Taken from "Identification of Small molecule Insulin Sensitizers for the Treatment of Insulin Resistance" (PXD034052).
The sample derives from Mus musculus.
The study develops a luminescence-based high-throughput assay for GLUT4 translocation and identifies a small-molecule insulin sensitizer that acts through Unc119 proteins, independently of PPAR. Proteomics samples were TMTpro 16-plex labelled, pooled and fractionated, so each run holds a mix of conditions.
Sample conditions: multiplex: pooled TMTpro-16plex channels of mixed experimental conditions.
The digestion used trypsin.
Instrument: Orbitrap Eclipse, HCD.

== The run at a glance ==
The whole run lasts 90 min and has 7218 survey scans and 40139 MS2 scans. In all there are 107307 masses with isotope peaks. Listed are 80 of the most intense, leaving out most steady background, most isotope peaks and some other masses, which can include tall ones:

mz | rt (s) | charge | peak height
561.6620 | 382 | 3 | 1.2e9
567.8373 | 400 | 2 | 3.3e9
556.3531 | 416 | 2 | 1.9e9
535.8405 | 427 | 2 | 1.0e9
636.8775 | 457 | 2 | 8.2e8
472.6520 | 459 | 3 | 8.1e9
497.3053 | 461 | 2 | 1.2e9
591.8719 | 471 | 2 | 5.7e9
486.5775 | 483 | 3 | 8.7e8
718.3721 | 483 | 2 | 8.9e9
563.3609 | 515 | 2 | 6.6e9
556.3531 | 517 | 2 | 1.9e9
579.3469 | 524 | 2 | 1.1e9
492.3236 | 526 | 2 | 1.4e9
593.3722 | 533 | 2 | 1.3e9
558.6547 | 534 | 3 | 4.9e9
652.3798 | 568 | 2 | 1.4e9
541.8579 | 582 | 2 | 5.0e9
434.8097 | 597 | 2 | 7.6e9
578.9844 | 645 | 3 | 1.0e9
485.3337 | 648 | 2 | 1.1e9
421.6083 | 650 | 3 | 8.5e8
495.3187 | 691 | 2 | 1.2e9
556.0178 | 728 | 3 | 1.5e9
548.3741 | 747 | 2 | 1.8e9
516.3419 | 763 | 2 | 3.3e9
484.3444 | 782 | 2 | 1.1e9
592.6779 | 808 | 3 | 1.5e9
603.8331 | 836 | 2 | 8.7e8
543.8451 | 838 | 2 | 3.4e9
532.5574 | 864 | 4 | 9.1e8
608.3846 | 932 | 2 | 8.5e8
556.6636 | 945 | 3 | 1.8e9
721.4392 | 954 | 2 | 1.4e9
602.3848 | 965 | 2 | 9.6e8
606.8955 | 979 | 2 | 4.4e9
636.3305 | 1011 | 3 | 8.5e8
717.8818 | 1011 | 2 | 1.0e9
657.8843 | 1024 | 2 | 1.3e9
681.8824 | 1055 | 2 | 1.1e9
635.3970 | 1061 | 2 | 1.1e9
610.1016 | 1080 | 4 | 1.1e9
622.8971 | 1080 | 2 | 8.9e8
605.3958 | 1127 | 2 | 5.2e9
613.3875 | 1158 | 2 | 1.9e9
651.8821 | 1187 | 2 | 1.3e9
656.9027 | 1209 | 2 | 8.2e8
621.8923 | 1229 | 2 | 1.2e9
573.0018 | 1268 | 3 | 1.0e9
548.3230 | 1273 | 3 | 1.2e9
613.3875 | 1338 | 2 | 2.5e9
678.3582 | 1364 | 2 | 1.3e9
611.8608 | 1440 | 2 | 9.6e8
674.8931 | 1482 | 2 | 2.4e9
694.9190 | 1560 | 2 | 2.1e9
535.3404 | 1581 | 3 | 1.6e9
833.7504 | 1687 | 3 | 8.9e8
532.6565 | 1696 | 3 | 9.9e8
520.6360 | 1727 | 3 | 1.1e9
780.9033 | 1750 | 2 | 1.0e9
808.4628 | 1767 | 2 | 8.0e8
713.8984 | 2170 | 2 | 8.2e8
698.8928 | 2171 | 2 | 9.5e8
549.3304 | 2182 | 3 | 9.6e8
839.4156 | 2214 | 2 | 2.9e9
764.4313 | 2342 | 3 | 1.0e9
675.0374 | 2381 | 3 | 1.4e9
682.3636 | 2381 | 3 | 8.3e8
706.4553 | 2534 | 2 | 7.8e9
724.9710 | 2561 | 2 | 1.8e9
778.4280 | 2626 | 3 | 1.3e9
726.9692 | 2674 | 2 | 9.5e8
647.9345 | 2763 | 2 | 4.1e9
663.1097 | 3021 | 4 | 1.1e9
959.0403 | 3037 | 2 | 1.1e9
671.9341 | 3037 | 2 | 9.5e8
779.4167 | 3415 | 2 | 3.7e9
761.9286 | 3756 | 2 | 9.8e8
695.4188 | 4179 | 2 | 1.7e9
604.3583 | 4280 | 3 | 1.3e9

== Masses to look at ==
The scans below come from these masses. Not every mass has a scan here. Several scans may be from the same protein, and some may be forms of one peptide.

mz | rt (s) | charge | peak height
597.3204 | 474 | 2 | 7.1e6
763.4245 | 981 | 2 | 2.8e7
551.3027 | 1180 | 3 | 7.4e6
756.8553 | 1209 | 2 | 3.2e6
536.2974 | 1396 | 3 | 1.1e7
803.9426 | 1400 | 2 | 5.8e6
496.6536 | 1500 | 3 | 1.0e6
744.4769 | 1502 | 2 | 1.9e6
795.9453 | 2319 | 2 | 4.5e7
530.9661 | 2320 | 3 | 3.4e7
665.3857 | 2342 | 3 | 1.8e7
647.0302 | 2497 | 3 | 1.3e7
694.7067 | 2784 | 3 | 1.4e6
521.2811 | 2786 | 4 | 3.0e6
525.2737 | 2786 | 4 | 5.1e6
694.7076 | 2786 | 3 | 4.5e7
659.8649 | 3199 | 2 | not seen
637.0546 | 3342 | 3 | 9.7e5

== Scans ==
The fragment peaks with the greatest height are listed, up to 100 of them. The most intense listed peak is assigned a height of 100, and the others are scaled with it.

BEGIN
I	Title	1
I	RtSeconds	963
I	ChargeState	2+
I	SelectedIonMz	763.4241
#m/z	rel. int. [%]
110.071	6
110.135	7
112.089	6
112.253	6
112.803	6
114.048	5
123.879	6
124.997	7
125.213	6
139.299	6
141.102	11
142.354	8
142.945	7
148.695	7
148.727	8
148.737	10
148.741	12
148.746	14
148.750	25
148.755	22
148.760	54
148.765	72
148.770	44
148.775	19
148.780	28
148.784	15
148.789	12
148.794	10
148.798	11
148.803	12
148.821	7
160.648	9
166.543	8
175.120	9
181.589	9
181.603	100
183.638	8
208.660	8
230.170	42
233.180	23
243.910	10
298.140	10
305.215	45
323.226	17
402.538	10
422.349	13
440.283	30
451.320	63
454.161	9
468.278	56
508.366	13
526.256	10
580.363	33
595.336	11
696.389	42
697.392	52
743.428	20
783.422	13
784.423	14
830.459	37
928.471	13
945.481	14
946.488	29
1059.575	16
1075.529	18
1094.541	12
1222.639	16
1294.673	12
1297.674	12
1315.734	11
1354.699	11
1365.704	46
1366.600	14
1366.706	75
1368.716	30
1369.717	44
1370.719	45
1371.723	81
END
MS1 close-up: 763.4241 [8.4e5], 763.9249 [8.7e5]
Interpreted peaks: 305.215 [cleaved tag], 440.283 [a1], 451.320 [y1], 468.278 [b1], 580.363 [y2], 696.389 [b3], 743.428 [y3], 783.422 [b4], 830.459 [y4], 928.471 [b5-H2O], 945.481 [y5], 946.488 [b5], 1075.529 [b6]
Sequences that fit:
* (+304.21)-YIDSYEK(+304.21) (99%)
From: Phosphoglucomutase-1 (Pgm1, Q9D0F9)

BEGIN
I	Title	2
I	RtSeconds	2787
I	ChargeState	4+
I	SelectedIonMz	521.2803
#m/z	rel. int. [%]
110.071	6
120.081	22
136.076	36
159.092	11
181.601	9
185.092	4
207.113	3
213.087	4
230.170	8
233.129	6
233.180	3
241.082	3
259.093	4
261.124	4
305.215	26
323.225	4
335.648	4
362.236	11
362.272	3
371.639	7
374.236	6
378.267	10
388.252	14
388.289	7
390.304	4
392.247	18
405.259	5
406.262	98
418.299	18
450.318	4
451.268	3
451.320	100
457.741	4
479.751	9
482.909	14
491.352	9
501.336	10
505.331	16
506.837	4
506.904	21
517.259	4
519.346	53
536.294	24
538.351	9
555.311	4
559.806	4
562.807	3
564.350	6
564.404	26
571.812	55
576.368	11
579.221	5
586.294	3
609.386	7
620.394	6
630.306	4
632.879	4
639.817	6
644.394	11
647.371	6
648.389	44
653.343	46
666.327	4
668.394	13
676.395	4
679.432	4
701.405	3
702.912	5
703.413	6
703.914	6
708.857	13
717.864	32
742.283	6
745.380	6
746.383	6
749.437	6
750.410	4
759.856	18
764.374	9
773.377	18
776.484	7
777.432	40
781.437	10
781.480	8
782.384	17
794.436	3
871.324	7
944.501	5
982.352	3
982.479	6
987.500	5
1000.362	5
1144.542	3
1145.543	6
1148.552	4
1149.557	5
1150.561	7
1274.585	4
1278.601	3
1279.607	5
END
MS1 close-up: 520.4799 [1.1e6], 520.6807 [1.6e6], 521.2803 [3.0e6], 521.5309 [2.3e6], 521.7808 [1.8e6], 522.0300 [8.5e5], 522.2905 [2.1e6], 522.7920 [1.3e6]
Interpreted peaks: 136.076 [imm. Y], 241.082 [EE-H2O internal], 259.093 [EE internal], 305.215 [cleaved tag], 378.267 [a1], 406.262 [b1], 451.320 [y1], 479.751 [y5^2], 491.352 [a2], 501.336 [b2-H2O], 519.346 [b2], 536.294 [y6^2], 562.807 [y7-H2O^2], 564.404 [y2], 571.812 [y7^2], 620.394 [a3], 648.389 [b3], 653.343 [y8^2], 708.857 [y9-H2O^2], 717.864 [y9^2], 749.437 [a4], 773.377 [y10-H2O^2], 777.432 [b4], 781.437 [y4-NH3], 782.384 [y10^2]
Sequences that fit:
* (+304.21)-TIEEYAIC(+57.02)PDLK(+304.21) with a sodium ion in place of a proton (+21.982 Da) (unlocalised) (90%)
From: Phosphoglucomutase-1 (Pgm1, Q9D0F9)

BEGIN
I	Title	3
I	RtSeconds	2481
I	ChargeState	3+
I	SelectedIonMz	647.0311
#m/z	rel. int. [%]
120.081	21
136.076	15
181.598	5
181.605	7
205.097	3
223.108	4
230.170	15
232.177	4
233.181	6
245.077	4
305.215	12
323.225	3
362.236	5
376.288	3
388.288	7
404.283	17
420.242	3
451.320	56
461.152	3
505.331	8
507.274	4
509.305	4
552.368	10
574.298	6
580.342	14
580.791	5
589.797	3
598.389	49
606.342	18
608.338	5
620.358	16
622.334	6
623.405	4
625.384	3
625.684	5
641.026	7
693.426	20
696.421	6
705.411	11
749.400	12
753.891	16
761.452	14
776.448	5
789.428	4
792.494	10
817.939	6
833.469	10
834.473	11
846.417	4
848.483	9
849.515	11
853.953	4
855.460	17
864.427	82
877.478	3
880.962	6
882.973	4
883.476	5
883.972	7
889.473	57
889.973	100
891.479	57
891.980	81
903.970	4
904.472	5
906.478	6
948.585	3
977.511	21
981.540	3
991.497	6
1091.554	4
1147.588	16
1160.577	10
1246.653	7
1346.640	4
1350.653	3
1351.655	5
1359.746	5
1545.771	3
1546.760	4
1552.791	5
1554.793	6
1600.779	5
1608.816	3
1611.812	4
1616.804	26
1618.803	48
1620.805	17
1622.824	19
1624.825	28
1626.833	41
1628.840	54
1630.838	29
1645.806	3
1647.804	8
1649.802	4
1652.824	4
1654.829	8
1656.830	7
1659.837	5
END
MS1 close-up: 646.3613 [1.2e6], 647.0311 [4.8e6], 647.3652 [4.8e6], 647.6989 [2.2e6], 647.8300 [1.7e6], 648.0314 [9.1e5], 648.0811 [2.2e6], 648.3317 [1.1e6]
Interpreted peaks: 120.081 [imm. F], 305.215 [cleaved tag], 362.236 [b1], 451.320 [y1], 509.305 [b2], 574.298 [y9^2], 580.342 [b3], 625.384 [y3], 641.026 [precursor-H2O^3], 693.426 [b4], 696.421 [y4], 789.428 [y13^2], 792.494 [b5], 849.515 [b6], 948.585 [b7], 991.497 [y7], 1147.588 [y9], 1246.653 [y10], 1359.746 [y11]
Sequences that fit:
* (+304.21)-GFALVGVGSEASSK(+304.21) with a sodium ion in place of a proton (+21.982 Da); the site is not settled (40%)
* another sequence or form (60%)
From: Cleavage and polyadenylation specificity factor subunit 6 (Cpsf6, Q6NVF9), if the peptide is right

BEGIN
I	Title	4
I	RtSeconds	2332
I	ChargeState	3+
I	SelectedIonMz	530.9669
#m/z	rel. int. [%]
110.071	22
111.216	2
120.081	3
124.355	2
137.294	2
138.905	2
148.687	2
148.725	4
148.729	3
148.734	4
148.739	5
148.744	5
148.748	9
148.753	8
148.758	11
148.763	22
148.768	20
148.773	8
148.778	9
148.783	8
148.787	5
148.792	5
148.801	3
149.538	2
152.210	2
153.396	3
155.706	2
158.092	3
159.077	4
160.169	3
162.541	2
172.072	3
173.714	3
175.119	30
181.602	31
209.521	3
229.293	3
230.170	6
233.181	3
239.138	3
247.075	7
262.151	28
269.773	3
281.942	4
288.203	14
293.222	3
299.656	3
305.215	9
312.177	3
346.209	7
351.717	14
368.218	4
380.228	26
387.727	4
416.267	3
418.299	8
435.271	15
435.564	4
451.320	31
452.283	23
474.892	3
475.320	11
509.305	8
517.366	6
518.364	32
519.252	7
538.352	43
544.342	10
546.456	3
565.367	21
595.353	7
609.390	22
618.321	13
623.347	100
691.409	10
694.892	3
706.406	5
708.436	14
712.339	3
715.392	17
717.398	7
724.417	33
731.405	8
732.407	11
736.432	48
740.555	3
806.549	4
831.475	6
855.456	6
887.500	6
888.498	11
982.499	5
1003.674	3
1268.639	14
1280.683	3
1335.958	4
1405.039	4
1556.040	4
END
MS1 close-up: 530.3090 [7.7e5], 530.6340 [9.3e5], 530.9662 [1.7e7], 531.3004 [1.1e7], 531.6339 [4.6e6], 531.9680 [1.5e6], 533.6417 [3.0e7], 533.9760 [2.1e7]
Interpreted peaks: 120.081 [imm. F], 305.215 [cleaved tag], 451.320 [y1], 452.283 [b1], 509.305 [b2], 538.352 [y2], 595.353 [a3], 609.390 [y3], 623.347 [b3], 706.406 [y4-H2O], 708.436 [a4], 724.417 [y4], 736.432 [b4], 855.456 [y5], 982.499 [b6]
Sequences that fit:
* (+304.21)-FGNLMDASK(+304.21) (99%)
From: Phosphoglucomutase-1 (Pgm1, Q9D0F9)

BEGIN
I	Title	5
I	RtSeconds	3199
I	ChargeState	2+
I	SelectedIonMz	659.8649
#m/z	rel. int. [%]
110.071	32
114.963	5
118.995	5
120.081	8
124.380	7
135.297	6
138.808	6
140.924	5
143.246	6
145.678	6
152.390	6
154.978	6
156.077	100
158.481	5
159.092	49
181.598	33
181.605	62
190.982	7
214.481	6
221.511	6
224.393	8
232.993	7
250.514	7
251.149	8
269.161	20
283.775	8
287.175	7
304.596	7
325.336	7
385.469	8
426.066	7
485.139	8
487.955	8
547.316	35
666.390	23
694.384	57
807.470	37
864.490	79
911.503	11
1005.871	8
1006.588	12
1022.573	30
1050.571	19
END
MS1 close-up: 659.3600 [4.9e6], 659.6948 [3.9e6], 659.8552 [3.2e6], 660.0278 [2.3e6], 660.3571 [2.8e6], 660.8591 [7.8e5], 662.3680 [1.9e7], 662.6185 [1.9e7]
Interpreted peaks: 110.071 [imm. H], 120.081 [imm. F], 156.077 [y1], 159.092 [imm. W], 251.149 [y2-H2O], 269.161 [y2], 547.316 [b3], 666.390 [a4], 694.384 [b4], 807.470 [b5], 864.490 [b6], 1022.573 [a7], 1050.571 [b7]
Sequences that fit:
* (+304.21)-AGNFIGWLH (99%)
From: Staphylococcal nuclease domain-containing protein 1 (Snd1, Q78PY7)

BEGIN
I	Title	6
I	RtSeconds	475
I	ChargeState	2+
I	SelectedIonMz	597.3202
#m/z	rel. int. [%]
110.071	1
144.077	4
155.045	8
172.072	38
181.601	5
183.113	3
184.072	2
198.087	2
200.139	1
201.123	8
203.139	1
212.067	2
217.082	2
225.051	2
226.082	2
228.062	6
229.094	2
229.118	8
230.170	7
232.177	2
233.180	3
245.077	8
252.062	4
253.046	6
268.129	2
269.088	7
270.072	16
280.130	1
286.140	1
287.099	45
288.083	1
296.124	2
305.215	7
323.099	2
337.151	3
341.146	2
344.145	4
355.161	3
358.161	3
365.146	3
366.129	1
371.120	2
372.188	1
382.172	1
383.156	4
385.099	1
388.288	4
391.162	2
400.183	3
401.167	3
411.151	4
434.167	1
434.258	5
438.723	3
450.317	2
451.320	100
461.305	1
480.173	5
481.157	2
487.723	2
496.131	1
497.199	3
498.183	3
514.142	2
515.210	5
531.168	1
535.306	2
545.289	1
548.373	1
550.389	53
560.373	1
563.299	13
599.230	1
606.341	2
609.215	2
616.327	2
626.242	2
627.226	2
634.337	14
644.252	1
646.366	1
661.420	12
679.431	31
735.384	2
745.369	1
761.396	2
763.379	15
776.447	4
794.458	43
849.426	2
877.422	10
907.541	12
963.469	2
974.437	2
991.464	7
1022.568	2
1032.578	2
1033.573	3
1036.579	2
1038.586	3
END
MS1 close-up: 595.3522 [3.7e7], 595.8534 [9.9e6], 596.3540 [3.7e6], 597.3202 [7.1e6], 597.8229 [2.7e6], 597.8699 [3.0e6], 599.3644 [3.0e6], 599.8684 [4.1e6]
Interpreted peaks: 144.077 [a2], 155.045 [b2-NH3], 172.072 [b2], 201.123 [DL-CO internal], 217.082 [DE-CO internal], 229.118 [DL internal], 245.077 [DE internal], 269.088 [b3-H2O], 270.072 [b3-NH3], 286.140 [GDL internal], 287.099 [b3], 305.215 [cleaved tag], 344.145 [DLD internal], 358.161 [LDE internal], 372.188 [a4], 382.172 [b4-H2O], 383.156 [b4-NH3], 400.183 [b4], 401.167 [GDLD internal], 451.320 [y1], 497.199 [b5-H2O], 498.183 [b5-NH3], 515.210 [b5], 550.389 [y2], 626.242 [b6-H2O], 627.226 [b6-NH3], 644.252 [b6], 661.420 [y3-H2O], 679.431 [y3], 776.447 [y4-H2O], 794.458 [y4], 907.541 [y5], 1022.568 [y6]
Sequences that fit:
* NGDLDEVK(+304.21) (99%)
From: Myotrophin (Mtpn, P62774)

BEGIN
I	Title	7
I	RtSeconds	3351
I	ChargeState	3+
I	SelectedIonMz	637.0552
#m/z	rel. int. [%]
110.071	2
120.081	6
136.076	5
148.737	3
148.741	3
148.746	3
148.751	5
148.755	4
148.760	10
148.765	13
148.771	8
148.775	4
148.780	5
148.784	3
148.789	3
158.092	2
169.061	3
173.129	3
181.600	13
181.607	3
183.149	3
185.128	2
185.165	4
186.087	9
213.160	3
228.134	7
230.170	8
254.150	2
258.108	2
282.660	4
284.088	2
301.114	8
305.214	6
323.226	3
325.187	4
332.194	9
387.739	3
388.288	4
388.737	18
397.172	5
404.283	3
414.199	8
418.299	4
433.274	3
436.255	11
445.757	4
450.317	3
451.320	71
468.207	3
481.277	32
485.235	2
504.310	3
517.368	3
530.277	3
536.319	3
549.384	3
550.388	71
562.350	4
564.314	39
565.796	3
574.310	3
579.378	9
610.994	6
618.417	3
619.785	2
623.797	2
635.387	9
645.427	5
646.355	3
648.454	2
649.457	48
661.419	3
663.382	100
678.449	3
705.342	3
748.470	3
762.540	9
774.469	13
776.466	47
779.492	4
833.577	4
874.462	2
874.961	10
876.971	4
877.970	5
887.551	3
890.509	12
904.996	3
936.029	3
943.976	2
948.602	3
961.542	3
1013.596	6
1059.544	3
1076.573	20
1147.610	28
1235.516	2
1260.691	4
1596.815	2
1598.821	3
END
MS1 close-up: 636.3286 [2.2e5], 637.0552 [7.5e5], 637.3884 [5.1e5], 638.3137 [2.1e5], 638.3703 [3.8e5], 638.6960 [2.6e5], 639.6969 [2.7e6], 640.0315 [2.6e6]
Interpreted peaks: 158.092 [NA-CO internal], 185.128 [AI internal], 185.165 [VL-CO internal], 186.087 [NA internal], 213.160 [VL internal], 228.134 [QV internal], 258.108 [ADA internal], 301.114 [NAD internal], 305.214 [cleaved tag], 414.199 [LNAD internal], 436.255 [b1], 451.320 [y1], 536.319 [a2], 550.388 [y2], 564.314 [b2], 635.387 [a3], 646.355 [b3-NH3], 649.457 [y3], 663.382 [b3], 748.470 [a4], 762.540 [y4], 776.466 [b4], 833.577 [y5], 890.509 [b5], 948.602 [y6], 961.542 [b6], 1059.544 [b7-NH3], 1076.573 [b7], 1147.610 [b8], 1260.691 [b9]
Sequences that fit:
* (+304.21)-MQVLNADAIVVK(+304.21) (99%)
From: Staphylococcal nuclease domain-containing protein 1 (Snd1, Q78PY7)

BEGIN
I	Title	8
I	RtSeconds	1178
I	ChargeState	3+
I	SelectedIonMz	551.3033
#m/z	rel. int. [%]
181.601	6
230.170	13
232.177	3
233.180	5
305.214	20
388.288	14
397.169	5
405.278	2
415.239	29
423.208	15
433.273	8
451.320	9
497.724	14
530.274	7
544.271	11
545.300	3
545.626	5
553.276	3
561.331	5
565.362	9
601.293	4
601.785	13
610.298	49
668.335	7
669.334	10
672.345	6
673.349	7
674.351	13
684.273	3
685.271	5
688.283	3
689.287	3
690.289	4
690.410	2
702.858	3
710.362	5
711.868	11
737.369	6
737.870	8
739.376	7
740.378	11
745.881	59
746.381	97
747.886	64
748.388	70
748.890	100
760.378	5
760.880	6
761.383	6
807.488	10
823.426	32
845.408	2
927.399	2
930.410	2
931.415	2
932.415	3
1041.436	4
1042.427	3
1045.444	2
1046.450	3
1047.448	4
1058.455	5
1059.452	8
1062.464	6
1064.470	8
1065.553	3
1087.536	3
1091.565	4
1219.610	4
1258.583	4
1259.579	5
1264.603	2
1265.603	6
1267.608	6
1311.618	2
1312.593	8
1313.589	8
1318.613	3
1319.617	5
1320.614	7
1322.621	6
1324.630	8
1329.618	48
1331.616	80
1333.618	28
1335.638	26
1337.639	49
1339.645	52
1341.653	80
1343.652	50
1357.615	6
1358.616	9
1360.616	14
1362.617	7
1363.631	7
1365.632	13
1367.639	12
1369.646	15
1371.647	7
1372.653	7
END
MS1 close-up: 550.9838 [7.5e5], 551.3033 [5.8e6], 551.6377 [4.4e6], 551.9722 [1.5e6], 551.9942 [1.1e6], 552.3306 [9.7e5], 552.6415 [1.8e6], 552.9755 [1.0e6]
Interpreted peaks: 305.214 [cleaved tag], 405.278 [a1], 415.239 [y4^2], 433.273 [b1], 451.320 [y1], 545.300 [precursor-H2O^3], 545.626 [precursor-NH3^3], 561.331 [b2], 565.362 [y2], 823.426 [b4], 1087.536 [b6], 1091.565 [y6]
Sequences that fit:
* (+304.21)-QQFDLENK(+304.21) and a sodium ion in place of a proton (+21.982 Da), position not fixed by the fragments (30%)
* another sequence or form (70%)
From: Phosphoglucomutase-1 (Pgm1, Q9D0F9), if the peptide is right

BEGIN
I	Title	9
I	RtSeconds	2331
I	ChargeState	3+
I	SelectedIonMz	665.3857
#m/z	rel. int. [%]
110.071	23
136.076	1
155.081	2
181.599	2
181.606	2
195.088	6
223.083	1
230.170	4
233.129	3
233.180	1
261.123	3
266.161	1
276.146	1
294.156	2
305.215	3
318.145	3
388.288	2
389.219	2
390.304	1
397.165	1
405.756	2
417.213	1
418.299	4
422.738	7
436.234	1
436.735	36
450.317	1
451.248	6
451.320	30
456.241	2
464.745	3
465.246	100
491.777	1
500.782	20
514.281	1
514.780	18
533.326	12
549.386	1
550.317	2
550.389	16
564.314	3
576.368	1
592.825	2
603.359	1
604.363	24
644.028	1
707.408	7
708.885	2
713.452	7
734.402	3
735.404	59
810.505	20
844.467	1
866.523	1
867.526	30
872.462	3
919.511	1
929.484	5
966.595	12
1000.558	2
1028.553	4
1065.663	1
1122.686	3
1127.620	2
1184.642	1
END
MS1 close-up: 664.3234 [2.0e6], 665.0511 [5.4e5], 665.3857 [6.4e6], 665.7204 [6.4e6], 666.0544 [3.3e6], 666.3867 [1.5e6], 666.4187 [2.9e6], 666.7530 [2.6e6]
Interpreted peaks: 110.071 [imm. H], 136.076 [imm. Y], 155.081 [GP internal], 195.088 [HG internal], 233.129 [PY-CO internal], 261.123 [PY internal], 294.156 [HGV internal], 305.215 [cleaved tag], 318.145 [GPY internal], 390.304 [a1], 397.165 [AMHG internal], 405.756 [y4^2], 417.213 [VGPY internal], 418.299 [b1], 436.735 [b5^2], 451.320 [y1], 456.241 [b6-H2O^2], 465.246 [b6^2], 514.780 [b7^2], 533.326 [b2], 550.389 [y2], 564.314 [b8^2], 576.368 [a3], 592.825 [b9^2], 604.363 [b3], 707.408 [a4], 713.452 [y3], 735.404 [b4], 810.505 [y4], 844.467 [a5], 867.526 [y5], 872.462 [b5], 929.484 [b6], 966.595 [y6], 1000.558 [a7], 1028.553 [b7], 1065.663 [y7], 1122.686 [y8], 1127.620 [b8], 1184.642 [b9]
Sequences that fit:
* (+304.21)-IDAMHGVVGPYVK(+304.21) (99%)
From: Phosphoglucomutase-1 (Pgm1, Q9D0F9)

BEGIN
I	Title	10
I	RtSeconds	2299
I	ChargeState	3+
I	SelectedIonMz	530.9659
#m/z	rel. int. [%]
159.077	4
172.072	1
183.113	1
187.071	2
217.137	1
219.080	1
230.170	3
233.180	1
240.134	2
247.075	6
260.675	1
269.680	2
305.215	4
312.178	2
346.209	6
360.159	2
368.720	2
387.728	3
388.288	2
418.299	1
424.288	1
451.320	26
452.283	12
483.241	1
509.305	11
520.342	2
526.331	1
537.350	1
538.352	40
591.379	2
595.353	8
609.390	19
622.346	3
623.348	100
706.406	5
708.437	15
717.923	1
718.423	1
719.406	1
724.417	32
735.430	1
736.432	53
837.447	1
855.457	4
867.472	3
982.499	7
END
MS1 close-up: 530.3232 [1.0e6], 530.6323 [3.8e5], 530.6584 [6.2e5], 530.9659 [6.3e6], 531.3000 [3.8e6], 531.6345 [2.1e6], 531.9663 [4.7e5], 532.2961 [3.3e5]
The same precursor as scan 4. Shared peaks include that scan's b3, b4, b6, y1, y2, y3, y4 and y5.
Interpreted peaks: 159.077 [AS internal], 172.072 [GN internal], 187.071 [DA internal], 219.080 [MD-CO internal], 247.075 [MD internal], 260.675 [y2-H2O^2], 269.680 [y2^2], 305.215 [cleaved tag], 360.159 [LMD internal], 424.288 [a1], 451.320 [y1], 452.283 [b1], 509.305 [b2], 520.342 [y2-H2O], 538.352 [y2], 591.379 [y3-H2O], 595.353 [a3], 609.390 [y3], 623.348 [b3], 706.406 [y4-H2O], 708.437 [a4], 718.423 [b4-H2O], 719.406 [b4-NH3], 724.417 [y4], 736.432 [b4], 837.447 [y5-H2O], 855.457 [y5], 867.472 [b5], 982.499 [b6]
Sequences that fit:
* (+304.21)-FGNLMDASK(+304.21) (99%)
From: Phosphoglucomutase-1 (Pgm1, Q9D0F9)

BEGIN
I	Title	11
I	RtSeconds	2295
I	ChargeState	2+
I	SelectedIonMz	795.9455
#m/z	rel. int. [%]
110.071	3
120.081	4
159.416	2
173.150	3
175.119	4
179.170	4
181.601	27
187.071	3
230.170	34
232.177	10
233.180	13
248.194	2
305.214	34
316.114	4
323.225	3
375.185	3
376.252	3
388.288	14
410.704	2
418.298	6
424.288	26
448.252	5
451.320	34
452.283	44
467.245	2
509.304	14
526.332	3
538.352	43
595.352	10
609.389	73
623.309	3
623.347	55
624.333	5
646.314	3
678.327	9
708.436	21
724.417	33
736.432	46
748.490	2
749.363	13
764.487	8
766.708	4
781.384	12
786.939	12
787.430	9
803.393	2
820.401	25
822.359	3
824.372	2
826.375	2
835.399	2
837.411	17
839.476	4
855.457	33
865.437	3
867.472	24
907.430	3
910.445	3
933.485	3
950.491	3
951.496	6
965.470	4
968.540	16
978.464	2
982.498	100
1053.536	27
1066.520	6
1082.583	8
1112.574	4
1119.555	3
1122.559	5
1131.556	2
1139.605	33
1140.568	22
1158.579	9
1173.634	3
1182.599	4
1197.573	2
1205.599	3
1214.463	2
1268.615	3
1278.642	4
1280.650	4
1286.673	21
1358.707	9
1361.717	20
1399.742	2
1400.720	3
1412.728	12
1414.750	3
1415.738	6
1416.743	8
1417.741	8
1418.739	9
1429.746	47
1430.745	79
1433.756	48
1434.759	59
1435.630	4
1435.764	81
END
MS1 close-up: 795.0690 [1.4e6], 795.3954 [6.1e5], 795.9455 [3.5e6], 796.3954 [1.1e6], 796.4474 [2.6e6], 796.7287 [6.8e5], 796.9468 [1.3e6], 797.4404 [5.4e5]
The same neutral mass as scan 10, in a different charge state and at about the same time. The peaks in common include that scan's b4, b5, b6, y1, y2, y3, y4 and y5.
Interpreted peaks: 120.081 [imm. F], 187.071 [DA internal], 305.214 [cleaved tag], 424.288 [a1], 451.320 [y1], 452.283 [b1], 509.304 [b2], 538.352 [y2], 595.352 [a3], 609.389 [y3], 623.347 [b3], 708.436 [a4], 724.417 [y4], 736.432 [b4], 786.939 [precursor-H2O^2], 787.430 [precursor-NH3^2], 839.476 [a5], 855.457 [y5], 867.472 [b5], 965.470 [b6-NH3], 968.540 [y6], 982.498 [b6], 1053.536 [b7], 1082.583 [y7], 1112.574 [a8], 1122.559 [b8-H2O], 1139.605 [y8], 1140.568 [b8]
Sequences that fit:
* (+304.21)-FGNLMDASK(+304.21) (99%)
From: Phosphoglucomutase-1 (Pgm1, Q9D0F9)

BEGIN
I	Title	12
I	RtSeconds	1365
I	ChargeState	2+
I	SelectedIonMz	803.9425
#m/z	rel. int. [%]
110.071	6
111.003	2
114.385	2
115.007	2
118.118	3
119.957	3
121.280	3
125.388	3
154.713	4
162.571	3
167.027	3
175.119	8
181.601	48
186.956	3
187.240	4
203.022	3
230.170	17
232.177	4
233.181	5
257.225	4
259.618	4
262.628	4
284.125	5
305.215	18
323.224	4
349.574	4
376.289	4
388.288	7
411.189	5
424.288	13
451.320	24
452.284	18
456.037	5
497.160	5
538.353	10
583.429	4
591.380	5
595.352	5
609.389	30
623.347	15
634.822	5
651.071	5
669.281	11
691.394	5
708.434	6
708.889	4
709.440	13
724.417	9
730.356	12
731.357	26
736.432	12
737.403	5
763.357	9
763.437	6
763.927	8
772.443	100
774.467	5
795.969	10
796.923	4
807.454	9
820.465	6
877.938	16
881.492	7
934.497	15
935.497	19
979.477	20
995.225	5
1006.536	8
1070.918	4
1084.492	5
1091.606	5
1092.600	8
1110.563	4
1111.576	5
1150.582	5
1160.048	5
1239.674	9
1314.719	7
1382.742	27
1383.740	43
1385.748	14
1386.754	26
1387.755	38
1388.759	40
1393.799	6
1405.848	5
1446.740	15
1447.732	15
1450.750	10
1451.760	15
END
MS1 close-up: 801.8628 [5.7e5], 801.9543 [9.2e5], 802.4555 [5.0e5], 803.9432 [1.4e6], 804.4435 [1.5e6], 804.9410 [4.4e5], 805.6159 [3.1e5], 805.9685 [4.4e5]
Against scan 4, the neutral mass is about 15.99 Da heavier. Shared peaks include scan 4's b1, b3, b4, y1, y2, y3 and y4.
Interpreted peaks: 305.215 [cleaved tag], 424.288 [a1], 451.320 [y1], 452.284 [b1], 538.353 [y2], 591.380 [y3-H2O], 595.352 [a3], 609.389 [y3], 623.347 [b3], 708.434 [a4], 724.417 [y4], 736.432 [b4], 807.454 [y5-CH4SO], 934.497 [b6-CH4SO], 1091.606 [y8-CH4SO]
Sequences that fit:
* (+304.21)-FGNLM(+15.99)DASK(+304.21) (90%)
From: Phosphoglucomutase-1 (Pgm1, Q9D0F9)

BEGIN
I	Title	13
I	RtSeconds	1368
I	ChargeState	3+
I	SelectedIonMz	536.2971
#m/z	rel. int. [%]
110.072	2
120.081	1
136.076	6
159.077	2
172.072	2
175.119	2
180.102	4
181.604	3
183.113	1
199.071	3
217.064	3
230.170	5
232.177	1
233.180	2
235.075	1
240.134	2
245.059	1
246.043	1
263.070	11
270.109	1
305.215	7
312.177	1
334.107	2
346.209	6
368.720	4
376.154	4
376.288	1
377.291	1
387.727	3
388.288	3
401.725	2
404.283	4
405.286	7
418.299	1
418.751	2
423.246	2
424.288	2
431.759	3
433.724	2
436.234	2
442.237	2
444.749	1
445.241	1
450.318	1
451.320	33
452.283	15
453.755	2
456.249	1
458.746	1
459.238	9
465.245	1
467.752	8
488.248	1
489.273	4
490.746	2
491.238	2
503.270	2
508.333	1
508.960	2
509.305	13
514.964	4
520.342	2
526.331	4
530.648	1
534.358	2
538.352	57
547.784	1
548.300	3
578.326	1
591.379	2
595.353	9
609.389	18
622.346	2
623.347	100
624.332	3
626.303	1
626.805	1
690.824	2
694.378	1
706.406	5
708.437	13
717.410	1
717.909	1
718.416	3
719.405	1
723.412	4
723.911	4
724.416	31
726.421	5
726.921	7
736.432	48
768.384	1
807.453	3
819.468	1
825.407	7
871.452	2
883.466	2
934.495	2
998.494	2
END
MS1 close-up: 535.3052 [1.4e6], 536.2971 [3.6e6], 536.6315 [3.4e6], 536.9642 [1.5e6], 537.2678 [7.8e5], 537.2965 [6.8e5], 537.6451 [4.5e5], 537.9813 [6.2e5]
Same neutral mass as scan 12, in a different charge state and at about the same time. Shared peaks include scan 12's b1, b3, b4, y1, y2, y3 and y4.
Interpreted peaks: 120.081 [imm. F], 159.077 [AS internal], 172.072 [GN internal], 235.075 [M(+15.99)D-CO internal], 263.070 [M(+15.99)D internal], 305.215 [cleaved tag], 334.107 [M(+15.99)DA internal], 376.154 [LM(+15.99)D internal], 424.288 [a1], 436.234 [y5^2], 451.320 [y1], 452.283 [b1], 509.305 [b2], 514.964 [precursor-CH4SO^3], 520.342 [y2-H2O], 538.352 [y2], 591.379 [y3-H2O], 595.353 [a3], 609.389 [y3], 623.347 [b3], 706.406 [y4-H2O], 708.437 [a4], 718.416 [b4-H2O], 719.405 [b4-NH3], 724.416 [y4], 736.432 [b4], 807.453 [y5-CH4SO], 819.468 [b5-CH4SO], 871.452 [y5], 883.466 [b5], 934.495 [b6-CH4SO], 998.494 [b6]
Sequences that fit:
* (+304.21)-FGNLM(+15.99)DASK(+304.21) (99%)
From: Phosphoglucomutase-1 (Pgm1, Q9D0F9)

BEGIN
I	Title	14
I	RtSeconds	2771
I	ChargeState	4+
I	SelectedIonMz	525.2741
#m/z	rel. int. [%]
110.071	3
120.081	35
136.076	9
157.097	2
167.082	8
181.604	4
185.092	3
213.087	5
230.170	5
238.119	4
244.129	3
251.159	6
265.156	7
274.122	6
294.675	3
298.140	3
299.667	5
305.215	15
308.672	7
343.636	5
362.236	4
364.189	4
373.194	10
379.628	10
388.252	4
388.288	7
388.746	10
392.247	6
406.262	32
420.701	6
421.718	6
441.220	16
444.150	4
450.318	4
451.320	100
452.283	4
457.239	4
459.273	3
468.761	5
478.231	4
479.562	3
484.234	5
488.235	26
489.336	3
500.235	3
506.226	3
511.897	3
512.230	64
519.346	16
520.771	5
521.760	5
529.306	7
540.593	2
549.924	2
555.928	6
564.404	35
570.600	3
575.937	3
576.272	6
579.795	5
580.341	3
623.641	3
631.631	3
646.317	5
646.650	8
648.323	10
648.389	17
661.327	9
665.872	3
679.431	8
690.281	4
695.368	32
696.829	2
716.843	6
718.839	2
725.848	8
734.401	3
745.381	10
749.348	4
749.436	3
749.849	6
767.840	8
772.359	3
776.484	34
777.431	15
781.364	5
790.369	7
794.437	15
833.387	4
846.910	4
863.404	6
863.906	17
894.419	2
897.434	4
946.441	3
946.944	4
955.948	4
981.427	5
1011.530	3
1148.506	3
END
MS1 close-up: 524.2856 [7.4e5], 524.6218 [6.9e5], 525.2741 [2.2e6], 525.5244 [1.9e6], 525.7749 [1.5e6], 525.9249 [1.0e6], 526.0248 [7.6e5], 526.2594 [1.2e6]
Interpreted peaks: none
Sequences that fit: unidentified

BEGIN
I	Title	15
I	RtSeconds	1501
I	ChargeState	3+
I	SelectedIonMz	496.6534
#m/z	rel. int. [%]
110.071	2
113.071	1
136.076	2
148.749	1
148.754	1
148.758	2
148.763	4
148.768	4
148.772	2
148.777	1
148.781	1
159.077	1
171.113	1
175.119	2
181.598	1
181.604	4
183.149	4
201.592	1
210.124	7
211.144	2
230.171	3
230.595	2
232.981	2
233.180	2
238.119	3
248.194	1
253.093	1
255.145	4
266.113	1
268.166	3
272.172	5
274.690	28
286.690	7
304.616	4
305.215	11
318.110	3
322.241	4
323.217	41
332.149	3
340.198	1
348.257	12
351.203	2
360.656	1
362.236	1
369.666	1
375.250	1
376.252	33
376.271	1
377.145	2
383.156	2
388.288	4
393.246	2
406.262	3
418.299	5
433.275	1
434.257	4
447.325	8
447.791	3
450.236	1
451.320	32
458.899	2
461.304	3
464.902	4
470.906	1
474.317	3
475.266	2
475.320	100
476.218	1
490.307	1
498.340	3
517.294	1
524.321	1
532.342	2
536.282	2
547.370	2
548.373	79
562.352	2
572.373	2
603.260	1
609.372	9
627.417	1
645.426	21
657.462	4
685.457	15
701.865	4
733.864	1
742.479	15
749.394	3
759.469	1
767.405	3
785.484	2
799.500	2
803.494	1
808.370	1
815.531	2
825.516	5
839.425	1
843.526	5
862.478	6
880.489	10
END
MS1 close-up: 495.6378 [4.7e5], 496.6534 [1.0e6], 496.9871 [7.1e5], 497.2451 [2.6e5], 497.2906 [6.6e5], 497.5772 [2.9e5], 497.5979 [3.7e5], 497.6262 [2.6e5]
Interpreted peaks: 159.077 [GT internal], 171.113 [IG internal], 183.149 [PI-CO internal], 211.144 [PI internal], 268.166 [PIG internal], 274.690 [y2^2], 305.215 [cleaved tag], 323.217 [y3^2], 348.257 [a1], 376.252 [b1], 393.246 [y5-H2O^2], 447.325 [a2], 451.320 [y1], 475.320 [b2], 548.373 [y2], 572.373 [b3], 627.417 [y3-H2O], 645.426 [y3], 657.462 [a4], 685.457 [b4], 742.479 [b5], 785.484 [y5-H2O], 803.494 [y5], 815.531 [a6], 825.516 [b6-H2O], 843.526 [b6]
Sequences that fit:
* (+304.21)-AVPIGTPPK(+304.21) (99%)
From: Protein PAT1 homolog 1 (Patl1, Q3TC46)

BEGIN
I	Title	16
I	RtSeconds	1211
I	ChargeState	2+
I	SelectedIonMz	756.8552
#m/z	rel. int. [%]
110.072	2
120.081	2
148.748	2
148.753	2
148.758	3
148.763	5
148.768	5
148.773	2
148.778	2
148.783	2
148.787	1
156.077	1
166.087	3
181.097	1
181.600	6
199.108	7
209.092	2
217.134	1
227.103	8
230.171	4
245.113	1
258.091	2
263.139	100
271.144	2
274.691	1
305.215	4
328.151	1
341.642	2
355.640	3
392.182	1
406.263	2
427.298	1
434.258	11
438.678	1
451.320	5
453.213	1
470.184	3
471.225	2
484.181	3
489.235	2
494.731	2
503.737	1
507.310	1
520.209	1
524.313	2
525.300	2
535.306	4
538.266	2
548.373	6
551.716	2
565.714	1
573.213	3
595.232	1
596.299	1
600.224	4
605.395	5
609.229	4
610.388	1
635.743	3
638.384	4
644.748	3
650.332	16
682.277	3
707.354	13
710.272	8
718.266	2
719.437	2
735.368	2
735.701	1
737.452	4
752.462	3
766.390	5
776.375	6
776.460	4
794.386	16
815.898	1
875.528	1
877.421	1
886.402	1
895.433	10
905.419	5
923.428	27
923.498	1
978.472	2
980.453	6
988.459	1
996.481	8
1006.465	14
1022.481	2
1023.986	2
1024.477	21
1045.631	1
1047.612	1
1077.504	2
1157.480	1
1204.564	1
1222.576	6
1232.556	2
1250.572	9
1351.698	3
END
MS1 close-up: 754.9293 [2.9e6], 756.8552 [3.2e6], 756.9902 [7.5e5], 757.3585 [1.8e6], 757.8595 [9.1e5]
Interpreted peaks: 120.081 [imm. F], 166.087 [y1], 181.097 [TP-H2O internal], 199.108 [TP internal], 209.092 [PE-H2O internal], 227.103 [PE internal], 263.139 [y2], 305.215 [cleaved tag], 328.151 [ETP internal], 392.182 [y3], 406.263 [a1], 434.258 [b1], 471.225 [y4-H2O], 489.235 [y4], 507.310 [a2], 535.306 [b2], 650.332 [b3], 707.354 [b4], 766.390 [a5], 776.375 [b5-H2O], 794.386 [b5], 895.433 [a6], 905.419 [b6-H2O], 923.428 [b6], 996.481 [a7], 1006.465 [b7-H2O], 1024.477 [b7], 1222.576 [a9], 1232.556 [b9-H2O], 1250.572 [b9]
Sequences that fit:
* (+304.21)-ETDGSETPEPF (99%)
From: Staphylococcal nuclease domain-containing protein 1 (Snd1, Q78PY7)

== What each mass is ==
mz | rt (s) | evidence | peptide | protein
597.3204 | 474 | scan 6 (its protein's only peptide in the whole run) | NGDLDEVK(+304.21) | Mtpn (rests on one peptide)
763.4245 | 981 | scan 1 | (+304.21)-YIDSYEK(+304.21) | Pgm1
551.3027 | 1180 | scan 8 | (+304.21)-QQFDLENK(+304.21) + a sodium ion in place of a proton (+21.982 Da) (site open) (only a guess) | Pgm1, if the peptide is right
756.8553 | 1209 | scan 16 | (+304.21)-ETDGSETPEPF | Snd1
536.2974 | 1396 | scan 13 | (+304.21)-FGNLM(+15.99)DASK(+304.21) | Pgm1
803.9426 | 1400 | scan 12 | (+304.21)-FGNLM(+15.99)DASK(+304.21) | Pgm1
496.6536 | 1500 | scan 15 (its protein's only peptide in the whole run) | (+304.21)-AVPIGTPPK(+304.21) | Patl1 (rests on one peptide)
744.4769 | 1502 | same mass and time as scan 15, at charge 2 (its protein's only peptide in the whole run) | (+304.21)-AVPIGTPPK(+304.21) | Patl1 (rests on one peptide)
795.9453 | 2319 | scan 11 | (+304.21)-FGNLMDASK(+304.21) | Pgm1
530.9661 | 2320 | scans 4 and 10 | (+304.21)-FGNLMDASK(+304.21) | Pgm1
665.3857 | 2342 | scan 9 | (+304.21)-IDAMHGVVGPYVK(+304.21) | Pgm1
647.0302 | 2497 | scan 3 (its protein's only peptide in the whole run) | (+304.21)-GFALVGVGSEASSK(+304.21), carrying a sodium ion in place of a proton (+21.982 Da) at an undetermined site (only a guess) | Cpsf6, if the peptide is right (rests on one peptide)
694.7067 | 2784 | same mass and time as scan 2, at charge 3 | (+304.21)-TIEEYAIC(+57.02)PDLK(+304.21) plus a sodium ion in place of a proton (+21.982 Da), site not determined | Pgm1
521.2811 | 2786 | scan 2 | (+304.21)-TIEEYAIC(+57.02)PDLK(+304.21) with a sodium ion in place of a proton (+21.982 Da); the site is not settled | Pgm1
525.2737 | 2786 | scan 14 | no label | -
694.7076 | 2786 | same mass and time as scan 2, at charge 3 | (+304.21)-TIEEYAIC(+57.02)PDLK(+304.21), carrying a sodium ion in place of a proton (+21.982 Da) at an undetermined site | Pgm1
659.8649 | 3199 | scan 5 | (+304.21)-AGNFIGWLH | Snd1
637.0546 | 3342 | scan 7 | (+304.21)-MQVLNADAIVVK(+304.21) | Snd1

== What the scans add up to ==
- Scans 1, 2, 4, 9, 10, 11, 12 and 13: 4 peptides of Phosphoglucomutase-1 (Pgm1, Q9D0F9). These scans cover residues 153-164, 222-234, 362-370 and 517-523 of its 562 residues. Scan 8 may belong here too.
- Scans 5, 7 and 16: 3 peptides of Staphylococcal nuclease domain-containing protein 1 (Snd1, Q78PY7). These scans cover residues 234-244, 348-359 and 604-612 of its 910 residues.